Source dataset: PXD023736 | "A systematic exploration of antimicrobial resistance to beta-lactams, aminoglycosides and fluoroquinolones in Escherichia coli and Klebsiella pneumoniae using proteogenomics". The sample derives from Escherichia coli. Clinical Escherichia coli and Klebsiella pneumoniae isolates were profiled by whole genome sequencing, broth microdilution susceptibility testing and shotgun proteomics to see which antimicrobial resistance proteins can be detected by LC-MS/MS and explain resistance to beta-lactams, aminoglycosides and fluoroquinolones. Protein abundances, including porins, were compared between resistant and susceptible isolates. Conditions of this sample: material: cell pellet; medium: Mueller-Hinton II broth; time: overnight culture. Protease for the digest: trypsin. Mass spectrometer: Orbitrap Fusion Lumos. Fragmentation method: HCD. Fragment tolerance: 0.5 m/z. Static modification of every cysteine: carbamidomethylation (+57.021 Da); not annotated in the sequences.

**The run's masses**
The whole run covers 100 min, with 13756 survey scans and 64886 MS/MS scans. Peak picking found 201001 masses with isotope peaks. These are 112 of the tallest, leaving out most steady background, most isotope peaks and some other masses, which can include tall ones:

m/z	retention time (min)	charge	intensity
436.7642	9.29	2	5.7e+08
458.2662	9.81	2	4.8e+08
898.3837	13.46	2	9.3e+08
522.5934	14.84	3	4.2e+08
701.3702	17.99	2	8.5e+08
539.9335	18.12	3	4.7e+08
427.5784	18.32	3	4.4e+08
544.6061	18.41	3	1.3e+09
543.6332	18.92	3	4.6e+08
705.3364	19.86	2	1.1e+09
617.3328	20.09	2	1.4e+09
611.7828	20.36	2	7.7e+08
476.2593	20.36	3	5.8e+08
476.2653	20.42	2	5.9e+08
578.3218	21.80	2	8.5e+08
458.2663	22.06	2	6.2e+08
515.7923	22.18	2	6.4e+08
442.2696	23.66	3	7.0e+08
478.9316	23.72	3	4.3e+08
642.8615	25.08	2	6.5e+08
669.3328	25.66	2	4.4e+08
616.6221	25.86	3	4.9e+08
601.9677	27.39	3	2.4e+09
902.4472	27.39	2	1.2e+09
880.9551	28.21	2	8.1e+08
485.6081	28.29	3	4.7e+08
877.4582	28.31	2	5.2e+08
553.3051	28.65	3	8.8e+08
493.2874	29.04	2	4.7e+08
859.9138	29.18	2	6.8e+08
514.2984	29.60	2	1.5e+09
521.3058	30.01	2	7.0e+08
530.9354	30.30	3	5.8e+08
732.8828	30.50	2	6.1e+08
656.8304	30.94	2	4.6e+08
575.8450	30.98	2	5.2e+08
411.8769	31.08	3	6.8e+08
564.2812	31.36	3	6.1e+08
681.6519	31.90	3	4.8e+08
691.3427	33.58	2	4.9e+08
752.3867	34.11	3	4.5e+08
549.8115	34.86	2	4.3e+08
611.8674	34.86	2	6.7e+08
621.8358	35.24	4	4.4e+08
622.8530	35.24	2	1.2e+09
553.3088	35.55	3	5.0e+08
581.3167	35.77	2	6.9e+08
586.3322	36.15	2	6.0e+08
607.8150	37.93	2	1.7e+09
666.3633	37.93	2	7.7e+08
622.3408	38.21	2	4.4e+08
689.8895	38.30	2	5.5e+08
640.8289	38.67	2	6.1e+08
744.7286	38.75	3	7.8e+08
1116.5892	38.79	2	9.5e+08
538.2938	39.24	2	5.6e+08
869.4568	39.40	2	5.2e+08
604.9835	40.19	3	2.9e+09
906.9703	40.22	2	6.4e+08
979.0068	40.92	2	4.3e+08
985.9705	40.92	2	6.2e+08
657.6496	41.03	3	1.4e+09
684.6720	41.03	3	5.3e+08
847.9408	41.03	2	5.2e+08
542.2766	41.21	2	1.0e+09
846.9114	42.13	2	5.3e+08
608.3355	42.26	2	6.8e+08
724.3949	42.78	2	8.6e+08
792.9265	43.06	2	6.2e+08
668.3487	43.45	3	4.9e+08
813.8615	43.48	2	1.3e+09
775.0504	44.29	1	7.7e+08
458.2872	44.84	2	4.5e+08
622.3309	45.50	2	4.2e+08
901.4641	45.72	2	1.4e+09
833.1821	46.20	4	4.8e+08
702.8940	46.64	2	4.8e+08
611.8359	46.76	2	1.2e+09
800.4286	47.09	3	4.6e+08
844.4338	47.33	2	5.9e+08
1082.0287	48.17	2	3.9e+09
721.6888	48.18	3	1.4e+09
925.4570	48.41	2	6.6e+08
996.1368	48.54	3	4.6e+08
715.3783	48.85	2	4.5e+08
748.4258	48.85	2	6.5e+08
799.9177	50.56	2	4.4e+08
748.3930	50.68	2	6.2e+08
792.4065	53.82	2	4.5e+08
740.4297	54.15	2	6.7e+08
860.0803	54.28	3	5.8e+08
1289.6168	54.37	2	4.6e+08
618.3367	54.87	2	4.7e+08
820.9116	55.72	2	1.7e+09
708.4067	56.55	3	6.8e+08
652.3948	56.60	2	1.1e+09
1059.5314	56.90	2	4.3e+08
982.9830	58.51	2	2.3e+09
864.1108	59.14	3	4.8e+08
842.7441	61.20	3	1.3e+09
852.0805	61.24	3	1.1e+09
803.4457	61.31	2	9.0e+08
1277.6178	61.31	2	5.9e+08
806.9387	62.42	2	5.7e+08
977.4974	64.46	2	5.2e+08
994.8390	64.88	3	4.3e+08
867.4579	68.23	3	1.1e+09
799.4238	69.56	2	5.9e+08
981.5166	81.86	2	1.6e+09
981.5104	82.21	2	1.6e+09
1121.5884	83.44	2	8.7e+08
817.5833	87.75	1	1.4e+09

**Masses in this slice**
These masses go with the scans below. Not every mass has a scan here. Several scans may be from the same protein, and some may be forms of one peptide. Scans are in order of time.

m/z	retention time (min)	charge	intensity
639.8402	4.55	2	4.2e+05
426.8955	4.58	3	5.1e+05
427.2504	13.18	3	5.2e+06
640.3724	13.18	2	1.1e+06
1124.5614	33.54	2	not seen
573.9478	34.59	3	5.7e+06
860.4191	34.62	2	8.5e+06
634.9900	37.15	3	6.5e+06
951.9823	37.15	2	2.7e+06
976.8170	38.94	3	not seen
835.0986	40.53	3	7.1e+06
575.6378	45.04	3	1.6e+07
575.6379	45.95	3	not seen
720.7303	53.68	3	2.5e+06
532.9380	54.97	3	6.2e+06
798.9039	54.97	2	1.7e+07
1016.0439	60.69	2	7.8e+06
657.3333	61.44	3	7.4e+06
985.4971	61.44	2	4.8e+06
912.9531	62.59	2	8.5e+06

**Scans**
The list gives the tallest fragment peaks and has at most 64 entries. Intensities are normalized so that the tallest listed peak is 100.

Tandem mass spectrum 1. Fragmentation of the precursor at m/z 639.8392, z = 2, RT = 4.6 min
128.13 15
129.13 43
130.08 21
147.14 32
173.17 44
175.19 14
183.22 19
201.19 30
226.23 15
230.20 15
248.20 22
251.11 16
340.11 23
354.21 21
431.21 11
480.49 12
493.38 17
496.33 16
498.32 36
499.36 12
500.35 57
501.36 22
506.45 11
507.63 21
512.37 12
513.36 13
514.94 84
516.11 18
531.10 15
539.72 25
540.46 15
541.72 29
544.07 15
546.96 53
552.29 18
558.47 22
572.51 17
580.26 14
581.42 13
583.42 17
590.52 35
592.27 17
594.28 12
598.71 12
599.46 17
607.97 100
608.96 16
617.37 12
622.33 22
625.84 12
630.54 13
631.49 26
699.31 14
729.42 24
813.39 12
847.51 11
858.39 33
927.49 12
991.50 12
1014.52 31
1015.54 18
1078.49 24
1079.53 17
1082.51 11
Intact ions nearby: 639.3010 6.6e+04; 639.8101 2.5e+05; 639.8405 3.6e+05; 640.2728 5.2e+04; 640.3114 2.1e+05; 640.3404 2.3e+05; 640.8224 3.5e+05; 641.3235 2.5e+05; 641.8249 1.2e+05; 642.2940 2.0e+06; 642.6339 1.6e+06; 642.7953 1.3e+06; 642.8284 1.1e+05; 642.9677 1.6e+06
Fragment assignments:
| m/z | ion |
|---|---|
| 129.13 | y1-H2O |
| 147.14 | y1 |
| 173.17 | a2 |
| 183.22 | b2-H2O |
| 201.19 | b2 |
| 496.33 | y9 2+ |
| 500.35 | y4 |
| 501.36 | y4 iso1 |
| 590.52 | y11 2+ |
| 847.51 | y7 |
| 858.39 | b9-H2O |
| 991.50 | y9 |
| 1078.49 | y10 |
| 1079.53 | y10 iso1 |
Call: VTSGSSLM[Oxidation]PQKK, probability 99%

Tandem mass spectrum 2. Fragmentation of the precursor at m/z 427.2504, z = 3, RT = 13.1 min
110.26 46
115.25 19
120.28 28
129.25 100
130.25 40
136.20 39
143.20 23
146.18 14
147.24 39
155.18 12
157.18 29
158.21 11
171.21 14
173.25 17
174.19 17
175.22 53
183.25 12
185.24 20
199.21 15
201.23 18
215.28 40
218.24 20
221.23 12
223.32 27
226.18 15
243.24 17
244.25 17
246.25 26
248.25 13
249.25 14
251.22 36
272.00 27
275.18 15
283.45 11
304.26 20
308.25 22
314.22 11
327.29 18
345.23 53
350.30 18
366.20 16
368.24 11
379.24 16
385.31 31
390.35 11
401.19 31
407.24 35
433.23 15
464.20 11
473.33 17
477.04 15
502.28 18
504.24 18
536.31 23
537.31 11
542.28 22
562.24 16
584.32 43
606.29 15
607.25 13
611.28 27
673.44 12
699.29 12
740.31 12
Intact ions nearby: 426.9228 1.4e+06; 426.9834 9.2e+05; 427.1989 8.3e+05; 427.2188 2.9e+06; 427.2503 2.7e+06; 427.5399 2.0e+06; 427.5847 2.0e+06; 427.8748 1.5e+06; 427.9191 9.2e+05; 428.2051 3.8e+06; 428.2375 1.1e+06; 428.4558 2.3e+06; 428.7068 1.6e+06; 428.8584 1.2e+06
Fragment assignments:
| m/z | ion |
|---|---|
| 147.24 | y1 |
| 248.25 | y2 |
| 251.22 | b2 |
| 304.26 | b6 2+ |
| 308.25 | b3 |
| 327.29 | y3-H2O |
| 345.23 | y3 |
| 407.24 | b4 |
| 473.33 | y4 |
| 536.31 | b5 |
| 537.31 | b5 iso1 |
| 673.44 | y6 |
Call: HLGVEASLKPTK, probability 99%

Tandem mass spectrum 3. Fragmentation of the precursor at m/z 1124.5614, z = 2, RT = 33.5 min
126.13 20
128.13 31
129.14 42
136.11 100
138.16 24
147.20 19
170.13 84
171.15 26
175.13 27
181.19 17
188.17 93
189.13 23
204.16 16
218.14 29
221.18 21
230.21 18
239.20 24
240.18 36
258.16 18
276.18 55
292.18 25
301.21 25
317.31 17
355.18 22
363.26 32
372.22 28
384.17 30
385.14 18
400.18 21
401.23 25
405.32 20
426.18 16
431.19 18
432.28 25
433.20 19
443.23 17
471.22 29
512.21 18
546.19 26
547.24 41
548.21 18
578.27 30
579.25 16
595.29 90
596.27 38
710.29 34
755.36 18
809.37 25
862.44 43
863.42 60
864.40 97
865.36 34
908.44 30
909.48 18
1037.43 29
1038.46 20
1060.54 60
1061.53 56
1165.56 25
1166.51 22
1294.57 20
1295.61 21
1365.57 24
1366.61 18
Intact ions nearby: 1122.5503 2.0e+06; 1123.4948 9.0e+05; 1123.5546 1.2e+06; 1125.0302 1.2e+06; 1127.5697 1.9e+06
Fragment assignments:
| m/z | ion |
|---|---|
| 129.14 | y1-H2O |
| 147.20 | y1 |
| 171.15 | b2 |
| 258.16 | y2-H2O |
| 276.18 | y2 |
| 363.26 | y3 |
| 372.22 | a4 |
| 400.18 | b4 |
| 443.23 | a5 |
| 471.22 | b5 |
| 547.24 | y5 |
| 548.21 | y5 iso1 |
| 595.29 | y11 2+ |
| 1061.53 | y10 |
Call: AVNDAIAEM[Oxidation]QKDGTLQALSEK, probability 90%

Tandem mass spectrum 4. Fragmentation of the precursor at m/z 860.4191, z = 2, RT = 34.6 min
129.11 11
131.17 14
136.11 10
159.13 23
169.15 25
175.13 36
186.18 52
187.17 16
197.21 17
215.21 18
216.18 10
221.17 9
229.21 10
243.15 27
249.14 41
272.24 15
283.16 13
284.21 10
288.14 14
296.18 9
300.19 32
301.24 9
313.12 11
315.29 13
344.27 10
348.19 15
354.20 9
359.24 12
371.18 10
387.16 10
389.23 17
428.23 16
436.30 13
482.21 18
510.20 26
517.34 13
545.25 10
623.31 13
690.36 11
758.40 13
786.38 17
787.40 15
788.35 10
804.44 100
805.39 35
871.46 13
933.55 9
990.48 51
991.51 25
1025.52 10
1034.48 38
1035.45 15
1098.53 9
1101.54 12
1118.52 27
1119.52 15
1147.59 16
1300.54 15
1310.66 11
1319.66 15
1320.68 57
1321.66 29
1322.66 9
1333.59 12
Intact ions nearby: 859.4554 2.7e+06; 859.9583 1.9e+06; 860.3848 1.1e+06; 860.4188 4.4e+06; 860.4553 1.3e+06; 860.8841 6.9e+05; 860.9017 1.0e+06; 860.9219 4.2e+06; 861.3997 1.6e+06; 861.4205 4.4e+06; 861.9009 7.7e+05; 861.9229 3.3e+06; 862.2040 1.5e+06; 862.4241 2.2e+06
Fragment assignments:
| m/z | ion |
|---|---|
| 131.17 | a2 |
| 159.13 | b2 |
| 175.13 | y1 |
| 272.24 | b3 |
| 288.14 | y2 |
| 359.24 | a4 |
| 387.16 | b4 |
| 389.23 | y3 |
| 517.34 | y4 |
| 690.36 | y5-NH3 |
| 786.38 | y6-H2O |
| 804.44 | y6 |
| 805.39 | y6 iso1 |
| 933.55 | y7 |
| 990.48 | y8 |
| 991.51 | y8 iso1 |
| 1101.54 | y9-NH3 |
| 1118.52 | y9 |
| 1119.52 | y9 iso1 |
| 1333.59 | y11 |
Call: SALDSQQGEPW[Trp->Kynurenin]QTIR, probability 90%

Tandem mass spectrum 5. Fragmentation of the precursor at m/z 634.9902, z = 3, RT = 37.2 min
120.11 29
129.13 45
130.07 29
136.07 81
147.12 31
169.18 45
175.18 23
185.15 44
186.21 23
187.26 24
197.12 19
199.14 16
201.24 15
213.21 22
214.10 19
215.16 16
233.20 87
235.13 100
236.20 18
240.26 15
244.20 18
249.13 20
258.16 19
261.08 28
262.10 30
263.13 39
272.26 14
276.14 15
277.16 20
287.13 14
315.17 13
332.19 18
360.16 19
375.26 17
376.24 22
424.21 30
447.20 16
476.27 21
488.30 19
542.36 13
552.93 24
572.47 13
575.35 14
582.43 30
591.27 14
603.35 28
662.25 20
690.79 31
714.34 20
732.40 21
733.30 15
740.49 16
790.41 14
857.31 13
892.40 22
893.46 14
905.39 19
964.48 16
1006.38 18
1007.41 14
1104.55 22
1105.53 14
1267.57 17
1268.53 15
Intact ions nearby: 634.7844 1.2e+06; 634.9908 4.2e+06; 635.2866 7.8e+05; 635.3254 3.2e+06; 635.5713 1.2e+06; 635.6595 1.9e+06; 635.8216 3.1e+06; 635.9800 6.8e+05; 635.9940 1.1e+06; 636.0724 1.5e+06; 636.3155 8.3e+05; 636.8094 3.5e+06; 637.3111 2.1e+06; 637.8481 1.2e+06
Fragment assignments:
| m/z | ion |
|---|---|
| 120.11 | a1 |
| 129.13 | y1-H2O |
| 136.07 | Imm-Y |
| 147.12 | y1 |
| 233.20 | a2 |
| 258.16 | y2-H2O |
| 261.08 | b2 |
| 276.14 | y2 |
| 424.21 | b3 |
| 476.27 | y4 |
| 552.93 | y10 2+ |
| 591.27 | y5 |
| 662.25 | y6 |
| 690.79 | y12 2+ |
| 714.34 | b12 2+ |
| 740.49 | y13 2+ |
| 790.41 | y7 |
| 905.39 | y8 |
| 1104.55 | y10 |
| 1105.53 | y10 iso1 |
| 1267.57 | y11 |
| 1268.53 | y11 iso1 |
Call: M[Oxidation]LYVIYAQDKADSLEK, probability 99%

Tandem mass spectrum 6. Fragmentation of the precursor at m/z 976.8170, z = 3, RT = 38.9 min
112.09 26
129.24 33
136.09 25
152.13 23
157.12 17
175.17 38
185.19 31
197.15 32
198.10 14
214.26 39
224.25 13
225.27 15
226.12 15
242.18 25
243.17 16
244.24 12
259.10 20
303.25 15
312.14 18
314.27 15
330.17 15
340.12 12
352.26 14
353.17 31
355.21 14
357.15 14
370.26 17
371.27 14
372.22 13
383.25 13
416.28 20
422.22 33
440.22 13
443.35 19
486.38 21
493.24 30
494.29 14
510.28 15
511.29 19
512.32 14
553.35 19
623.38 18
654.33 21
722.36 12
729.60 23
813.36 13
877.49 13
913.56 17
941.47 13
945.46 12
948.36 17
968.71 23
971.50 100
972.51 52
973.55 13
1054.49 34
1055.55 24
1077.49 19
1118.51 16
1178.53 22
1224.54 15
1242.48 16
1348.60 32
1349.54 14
Fragment assignments:
| m/z | ion |
|---|---|
| 136.09 | Imm-Y |
| 152.13 | y2 2+ |
| 157.12 | y1-H2O |
| 175.17 | y1 |
| 214.26 | a2 |
| 224.25 | b2-H2O |
| 242.18 | b2 |
| 303.25 | y2 |
| 352.26 | b3-H2O |
| 353.17 | b3-NH3 |
| 370.26 | b3 |
| 416.28 | y3 |
| 440.22 | b4-NH3 |
| 486.38 | y8 2+ |
| 510.28 | b5-H2O |
| 511.29 | b5-NH3 or y13 3+ |
| 553.35 | y4 |
| 623.38 | b6-H2O |
| 654.33 | y5 |
| 722.36 | b7-H2O |
| 971.50 | y8 |
| 972.51 | y8 iso1 |
| 1118.51 | y9 |
Call: QLQSALVETAQNNQDAVM[Oxidation]PGYTHLQR, probability 90%

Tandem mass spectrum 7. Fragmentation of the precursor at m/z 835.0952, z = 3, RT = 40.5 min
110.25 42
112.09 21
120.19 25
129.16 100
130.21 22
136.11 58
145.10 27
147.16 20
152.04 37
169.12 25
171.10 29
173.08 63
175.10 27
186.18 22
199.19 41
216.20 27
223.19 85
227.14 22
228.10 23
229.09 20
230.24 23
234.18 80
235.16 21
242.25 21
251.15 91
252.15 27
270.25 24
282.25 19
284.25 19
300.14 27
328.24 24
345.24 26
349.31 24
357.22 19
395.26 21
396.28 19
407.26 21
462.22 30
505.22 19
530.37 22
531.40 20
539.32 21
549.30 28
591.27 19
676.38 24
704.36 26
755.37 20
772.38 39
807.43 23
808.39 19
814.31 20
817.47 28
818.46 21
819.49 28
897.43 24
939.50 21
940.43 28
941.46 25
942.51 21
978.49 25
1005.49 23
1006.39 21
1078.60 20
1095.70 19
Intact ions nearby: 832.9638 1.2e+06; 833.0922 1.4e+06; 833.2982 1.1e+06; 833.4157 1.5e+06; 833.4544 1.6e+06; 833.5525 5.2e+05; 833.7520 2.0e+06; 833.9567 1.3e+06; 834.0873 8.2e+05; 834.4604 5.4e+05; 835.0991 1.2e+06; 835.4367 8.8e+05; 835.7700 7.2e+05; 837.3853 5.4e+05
Fragment assignments: nothing assigned
Call: no peptide assigned

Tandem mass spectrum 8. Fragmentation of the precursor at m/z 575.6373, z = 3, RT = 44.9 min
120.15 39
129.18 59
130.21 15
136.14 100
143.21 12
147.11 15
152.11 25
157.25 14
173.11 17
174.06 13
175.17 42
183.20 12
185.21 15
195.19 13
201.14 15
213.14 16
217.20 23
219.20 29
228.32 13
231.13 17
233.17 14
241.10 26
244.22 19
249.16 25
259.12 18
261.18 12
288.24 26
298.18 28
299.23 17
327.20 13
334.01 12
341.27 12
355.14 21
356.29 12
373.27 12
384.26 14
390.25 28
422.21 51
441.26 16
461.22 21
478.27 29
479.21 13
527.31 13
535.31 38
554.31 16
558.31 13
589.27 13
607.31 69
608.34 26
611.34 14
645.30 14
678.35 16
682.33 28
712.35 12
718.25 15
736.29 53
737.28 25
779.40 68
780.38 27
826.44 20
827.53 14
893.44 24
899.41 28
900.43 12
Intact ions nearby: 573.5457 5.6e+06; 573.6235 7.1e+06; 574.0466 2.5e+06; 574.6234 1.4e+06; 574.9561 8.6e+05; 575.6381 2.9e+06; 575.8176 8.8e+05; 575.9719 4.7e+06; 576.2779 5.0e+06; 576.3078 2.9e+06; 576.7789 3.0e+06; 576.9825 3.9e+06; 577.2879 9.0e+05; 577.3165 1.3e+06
Fragment assignments:
| m/z | ion |
|---|---|
| 136.14 | Imm-Y |
| 143.21 | b3 2+ |
| 175.17 | y1 |
| 288.24 | y2 |
| 384.26 | b4 |
| 441.26 | b5 |
| 461.22 | y3-NH3 |
| 478.27 | y3 |
| 554.31 | b6 |
| 589.27 | y4-H2O |
| 607.31 | y4 |
| 608.34 | y4 iso1 |
| 611.34 | b7 |
| 736.29 | y5 |
| 737.28 | y5 iso1 |
| 826.44 | b9 |
| 899.41 | y6 |
| 900.43 | y6 iso1 |
Call: KVGVGLGTNYEEW[Trp->Kynurenin]LR, probability 90%

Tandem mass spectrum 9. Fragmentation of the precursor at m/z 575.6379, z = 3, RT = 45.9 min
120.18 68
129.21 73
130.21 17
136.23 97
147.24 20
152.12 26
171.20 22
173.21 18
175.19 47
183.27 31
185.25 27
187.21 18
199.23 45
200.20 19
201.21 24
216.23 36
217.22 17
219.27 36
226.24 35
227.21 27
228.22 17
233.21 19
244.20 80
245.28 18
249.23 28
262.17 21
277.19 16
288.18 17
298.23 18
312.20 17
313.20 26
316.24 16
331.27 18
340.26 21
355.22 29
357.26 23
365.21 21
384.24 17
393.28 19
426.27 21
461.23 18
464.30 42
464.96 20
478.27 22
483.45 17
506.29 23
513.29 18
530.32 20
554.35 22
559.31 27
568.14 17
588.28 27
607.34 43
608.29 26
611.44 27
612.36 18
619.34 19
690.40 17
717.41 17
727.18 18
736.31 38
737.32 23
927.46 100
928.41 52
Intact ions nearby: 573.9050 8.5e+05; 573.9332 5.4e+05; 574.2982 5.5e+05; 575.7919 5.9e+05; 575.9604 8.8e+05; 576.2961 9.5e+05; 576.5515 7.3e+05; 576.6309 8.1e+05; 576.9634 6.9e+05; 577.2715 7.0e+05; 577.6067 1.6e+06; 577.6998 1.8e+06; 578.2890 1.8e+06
The same precursor as scan 8. Shared peaks include scan 8's b4, b6, b7, y1, y2, y3, y4 and y5.
Fragment assignments:
| m/z | ion |
|---|---|
| 136.23 | Imm-Y |
| 175.19 | y1 |
| 288.18 | y2 |
| 384.24 | b4 |
| 478.27 | y3 |
| 554.35 | b6 |
| 607.34 | y4 |
| 611.44 | b7 |
| 736.31 | y5 |
| 737.32 | y5 iso1 |
Call: KVGVGLGTNYEEW[Trp->Kynurenin]LR, probability 90%

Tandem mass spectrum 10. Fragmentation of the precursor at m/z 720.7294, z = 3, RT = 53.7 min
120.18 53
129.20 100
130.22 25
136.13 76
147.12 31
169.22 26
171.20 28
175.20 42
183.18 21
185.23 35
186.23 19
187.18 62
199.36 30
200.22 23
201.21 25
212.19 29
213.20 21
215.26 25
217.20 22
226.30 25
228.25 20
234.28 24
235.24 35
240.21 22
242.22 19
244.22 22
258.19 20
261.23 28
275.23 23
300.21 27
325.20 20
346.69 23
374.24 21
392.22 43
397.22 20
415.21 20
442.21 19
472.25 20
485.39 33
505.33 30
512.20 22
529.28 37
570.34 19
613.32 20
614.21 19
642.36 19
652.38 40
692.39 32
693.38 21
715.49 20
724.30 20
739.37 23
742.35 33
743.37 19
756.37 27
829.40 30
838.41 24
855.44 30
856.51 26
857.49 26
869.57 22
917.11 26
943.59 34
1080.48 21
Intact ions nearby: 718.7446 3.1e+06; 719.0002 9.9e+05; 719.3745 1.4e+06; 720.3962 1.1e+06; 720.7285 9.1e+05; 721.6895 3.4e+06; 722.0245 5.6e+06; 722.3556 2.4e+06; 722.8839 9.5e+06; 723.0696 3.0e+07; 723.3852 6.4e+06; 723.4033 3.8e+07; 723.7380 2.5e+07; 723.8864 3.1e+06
Fragment assignments: nothing assigned
Call: not identified

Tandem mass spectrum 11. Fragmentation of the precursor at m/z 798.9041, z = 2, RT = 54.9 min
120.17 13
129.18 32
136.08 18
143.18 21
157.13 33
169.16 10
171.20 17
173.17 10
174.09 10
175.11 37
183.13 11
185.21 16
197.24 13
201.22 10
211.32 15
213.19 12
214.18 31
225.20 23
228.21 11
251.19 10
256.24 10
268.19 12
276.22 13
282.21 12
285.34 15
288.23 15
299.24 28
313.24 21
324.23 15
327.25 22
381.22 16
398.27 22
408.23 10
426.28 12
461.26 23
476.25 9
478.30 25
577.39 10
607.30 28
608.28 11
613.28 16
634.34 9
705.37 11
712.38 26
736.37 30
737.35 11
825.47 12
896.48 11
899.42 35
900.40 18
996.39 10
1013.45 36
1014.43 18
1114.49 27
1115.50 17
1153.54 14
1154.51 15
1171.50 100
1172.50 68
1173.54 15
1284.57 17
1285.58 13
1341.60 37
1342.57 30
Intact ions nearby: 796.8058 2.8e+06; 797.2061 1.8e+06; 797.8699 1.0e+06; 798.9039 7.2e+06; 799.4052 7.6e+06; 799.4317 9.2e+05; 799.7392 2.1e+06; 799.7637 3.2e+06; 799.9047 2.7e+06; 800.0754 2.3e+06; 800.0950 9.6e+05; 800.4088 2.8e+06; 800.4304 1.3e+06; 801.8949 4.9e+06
Compared with scan 8, the neutral mass is about 128.10 Da lighter. Shared peaks include that scan's y1, y2, y3, y4, y5 and y6. Shifted by that mass: that scan's b4 to 256.24 (b3 here), b5 to 313.24 (b4 here), b6 to 426.28 (b5 here).
Fragment assignments:
| m/z | ion |
|---|---|
| 129.18 | a2 |
| 136.08 | Imm-Y |
| 157.13 | b2 |
| 175.11 | y1 |
| 228.21 | a3 |
| 256.24 | b3 |
| 288.23 | y2 |
| 313.24 | b4 |
| 398.27 | a5 |
| 408.23 | b5-H2O |
| 426.28 | b5 |
| 461.26 | y3-NH3 |
| 478.30 | y3 |
| 607.30 | y4 |
| 608.28 | y4 iso1 |
| 736.37 | y5 |
| 737.35 | y5 iso1 |
| 899.42 | y6 |
| 900.40 | y6 iso1 |
| 996.39 | y7-NH3 |
| 1013.45 | y7 |
| 1014.43 | y7 iso1 |
| 1114.49 | y8 |
| 1115.50 | y8 iso1 |
| 1153.54 | y9-H2O |
| 1154.51 | y9-NH3 |
| 1171.50 | y9 |
| 1172.50 | y9 iso1 |
| 1284.57 | y10 |
| 1285.58 | y10 iso1 |
| 1341.60 | y11 |
| 1342.57 | y11 iso1 |
Call: VGVGLGTNYEEW[Trp->Kynurenin]LR, probability 90%

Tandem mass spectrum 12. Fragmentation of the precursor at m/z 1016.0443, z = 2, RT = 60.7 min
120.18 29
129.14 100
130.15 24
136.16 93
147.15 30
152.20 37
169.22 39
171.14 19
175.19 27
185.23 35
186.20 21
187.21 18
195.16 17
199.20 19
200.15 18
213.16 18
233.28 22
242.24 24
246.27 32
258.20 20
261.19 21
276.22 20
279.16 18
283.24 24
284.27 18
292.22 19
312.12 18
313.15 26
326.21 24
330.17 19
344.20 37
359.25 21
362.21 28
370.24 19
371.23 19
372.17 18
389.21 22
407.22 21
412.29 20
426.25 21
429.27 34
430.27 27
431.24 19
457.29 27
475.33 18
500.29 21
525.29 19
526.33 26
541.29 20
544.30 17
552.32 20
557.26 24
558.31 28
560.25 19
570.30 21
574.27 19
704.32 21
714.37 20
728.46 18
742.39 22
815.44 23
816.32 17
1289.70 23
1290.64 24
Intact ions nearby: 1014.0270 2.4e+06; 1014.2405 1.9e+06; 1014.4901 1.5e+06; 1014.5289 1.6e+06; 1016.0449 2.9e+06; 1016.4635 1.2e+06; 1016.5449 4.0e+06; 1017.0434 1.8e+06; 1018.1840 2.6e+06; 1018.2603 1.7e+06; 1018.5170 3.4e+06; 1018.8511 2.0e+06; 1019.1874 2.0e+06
Fragment assignments:
| m/z | ion |
|---|---|
| 120.18 | Imm-F |
| 129.14 | y1-H2O |
| 136.16 | Imm-Y |
| 147.15 | y1 |
| 246.27 | y2 |
| 292.22 | b2 |
| 359.25 | y3 |
| 389.21 | b3-H2O |
| 407.22 | b3 |
| 412.29 | y4-H2O |
| 430.27 | y4 |
| 526.33 | a4 |
| 541.29 | y5-NH3 |
| 558.31 | y5 |
| 714.37 | a6 |
| 728.46 | y7 |
| 742.39 | b6 |
| 815.44 | y8 |
| 1289.70 | y12 |
Call: KYDFSTPYTISGIQALVK, probability 99%

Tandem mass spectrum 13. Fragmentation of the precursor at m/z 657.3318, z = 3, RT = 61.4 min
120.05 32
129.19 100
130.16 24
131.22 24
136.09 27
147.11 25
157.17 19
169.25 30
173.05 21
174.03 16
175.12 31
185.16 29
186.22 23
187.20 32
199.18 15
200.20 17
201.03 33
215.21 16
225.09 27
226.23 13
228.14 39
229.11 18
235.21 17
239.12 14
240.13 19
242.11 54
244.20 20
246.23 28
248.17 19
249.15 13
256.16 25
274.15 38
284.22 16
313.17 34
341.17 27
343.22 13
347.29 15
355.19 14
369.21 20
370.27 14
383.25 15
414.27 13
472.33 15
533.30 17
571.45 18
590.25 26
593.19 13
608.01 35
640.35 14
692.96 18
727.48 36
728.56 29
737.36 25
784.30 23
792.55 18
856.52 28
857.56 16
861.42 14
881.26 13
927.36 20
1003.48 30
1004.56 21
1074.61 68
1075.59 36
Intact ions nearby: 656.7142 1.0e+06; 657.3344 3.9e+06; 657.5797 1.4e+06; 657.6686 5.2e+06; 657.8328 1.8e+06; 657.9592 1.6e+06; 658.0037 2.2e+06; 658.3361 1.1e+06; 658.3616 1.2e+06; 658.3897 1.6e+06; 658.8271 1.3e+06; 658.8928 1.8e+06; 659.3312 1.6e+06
Fragment assignments:
| m/z | ion |
|---|---|
| 120.05 | Imm-F |
| 129.19 | y1-H2O |
| 147.11 | y1 |
| 173.05 | b2 |
| 248.17 | y2 |
| 256.16 | b3-H2O |
| 274.15 | b3 |
| 347.29 | y3 |
| 369.21 | b4-H2O or y7 2+ |
| 533.30 | y5 |
| 590.25 | y6 |
| 593.19 | y10 2+ |
| 692.96 | y12 2+ |
| 737.36 | y7 |
| 792.55 | y14 2+ |
| 927.36 | y8 |
Call: DGTLQALSEKW[Trp->Kynurenin]FGADVTK, probability 90%

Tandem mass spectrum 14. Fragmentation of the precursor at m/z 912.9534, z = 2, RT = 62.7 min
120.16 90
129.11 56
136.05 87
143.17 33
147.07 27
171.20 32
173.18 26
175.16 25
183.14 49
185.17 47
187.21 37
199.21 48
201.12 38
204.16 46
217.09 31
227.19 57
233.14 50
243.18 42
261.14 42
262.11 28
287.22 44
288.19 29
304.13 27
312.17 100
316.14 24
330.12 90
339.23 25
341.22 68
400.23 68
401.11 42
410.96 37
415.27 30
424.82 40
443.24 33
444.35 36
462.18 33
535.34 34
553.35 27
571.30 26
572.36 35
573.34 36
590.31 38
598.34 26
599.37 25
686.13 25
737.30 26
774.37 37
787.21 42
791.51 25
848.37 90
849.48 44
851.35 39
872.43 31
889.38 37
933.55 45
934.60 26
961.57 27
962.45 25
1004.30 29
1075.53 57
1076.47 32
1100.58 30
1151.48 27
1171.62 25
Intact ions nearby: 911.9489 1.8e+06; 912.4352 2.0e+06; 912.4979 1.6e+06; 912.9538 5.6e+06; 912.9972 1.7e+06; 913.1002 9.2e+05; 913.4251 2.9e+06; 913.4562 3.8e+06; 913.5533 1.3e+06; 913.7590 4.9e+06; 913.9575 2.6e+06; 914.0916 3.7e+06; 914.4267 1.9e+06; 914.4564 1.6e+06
Fragment assignments:
| m/z | ion |
|---|---|
| 120.16 | Imm-F |
| 129.11 | y1-H2O |
| 147.07 | y1 |
| 173.18 | a2 |
| 183.14 | b2-H2O |
| 201.12 | b2 |
| 312.17 | b3-H2O |
| 330.12 | b3 |
| 415.27 | a4 |
| 443.24 | b4 |
| 462.18 | y4 |
| 590.31 | y5 or b5 |
| 737.30 | y6 |
| 851.35 | y7 |
Call: LSELFASLLNM[Oxidation]QGEEK, probability 99%

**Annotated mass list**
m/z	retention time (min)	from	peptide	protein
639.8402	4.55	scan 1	VTSGSSLM[Oxidation]PQKK	argH
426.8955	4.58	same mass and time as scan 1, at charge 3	VTSGSSLM[Oxidation]PQKK	argH
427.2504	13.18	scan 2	HLGVEASLKPTK	tcyJ
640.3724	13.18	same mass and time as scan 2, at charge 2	HLGVEASLKPTK	tcyJ
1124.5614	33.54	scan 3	AVNDAIAEM[Oxidation]QKDGTLQALSEK	tcyJ
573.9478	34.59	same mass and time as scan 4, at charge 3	SALDSQQGEPW[Trp->Kynurenin]QTIR	manA
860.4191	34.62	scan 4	SALDSQQGEPW[Trp->Kynurenin]QTIR	manA
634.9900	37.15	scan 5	M[Oxidation]LYVIYAQDKADSLEK	yciI
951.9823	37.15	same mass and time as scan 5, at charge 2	M[Oxidation]LYVIYAQDKADSLEK	yciI
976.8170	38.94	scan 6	QLQSALVETAQNNQDAVM[Oxidation]PGYTHLQR	argH
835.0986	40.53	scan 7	unknown	-
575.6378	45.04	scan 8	KVGVGLGTNYEEW[Trp->Kynurenin]LR	tcyJ
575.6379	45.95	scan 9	KVGVGLGTNYEEW[Trp->Kynurenin]LR	tcyJ
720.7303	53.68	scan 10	unknown	-
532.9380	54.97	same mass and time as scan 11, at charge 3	VGVGLGTNYEEW[Trp->Kynurenin]LR	tcyJ
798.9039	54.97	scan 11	VGVGLGTNYEEW[Trp->Kynurenin]LR	tcyJ
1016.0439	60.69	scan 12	KYDFSTPYTISGIQALVK	tcyJ
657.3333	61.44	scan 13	DGTLQALSEKW[Trp->Kynurenin]FGADVTK	tcyJ
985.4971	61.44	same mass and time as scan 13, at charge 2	DGTLQALSEKW[Trp->Kynurenin]FGADVTK	tcyJ
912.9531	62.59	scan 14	LSELFASLLNM[Oxidation]QGEEK	manA

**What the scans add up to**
- Scans 1 and 6: 2 peptides of Argininosuccinate lyase (argH, Q8X730). These scans cover residues 134-159 and 273-284 of its 457 residues.
- Scans 2, 3, 8, 9, 11, 12 and 13: 6 peptides of L-cystine-binding protein TcyJ (tcyJ, P0AEM9). These scans cover residues 77-88, 117-134, 151-165 and 238-266 of its 266 residues.
- Scans 4 and 14: 2 peptides of Mannose-6-phosphate isomerase (manA, P00946). These scans cover residues 180-195 and 204-218 of its 391 residues.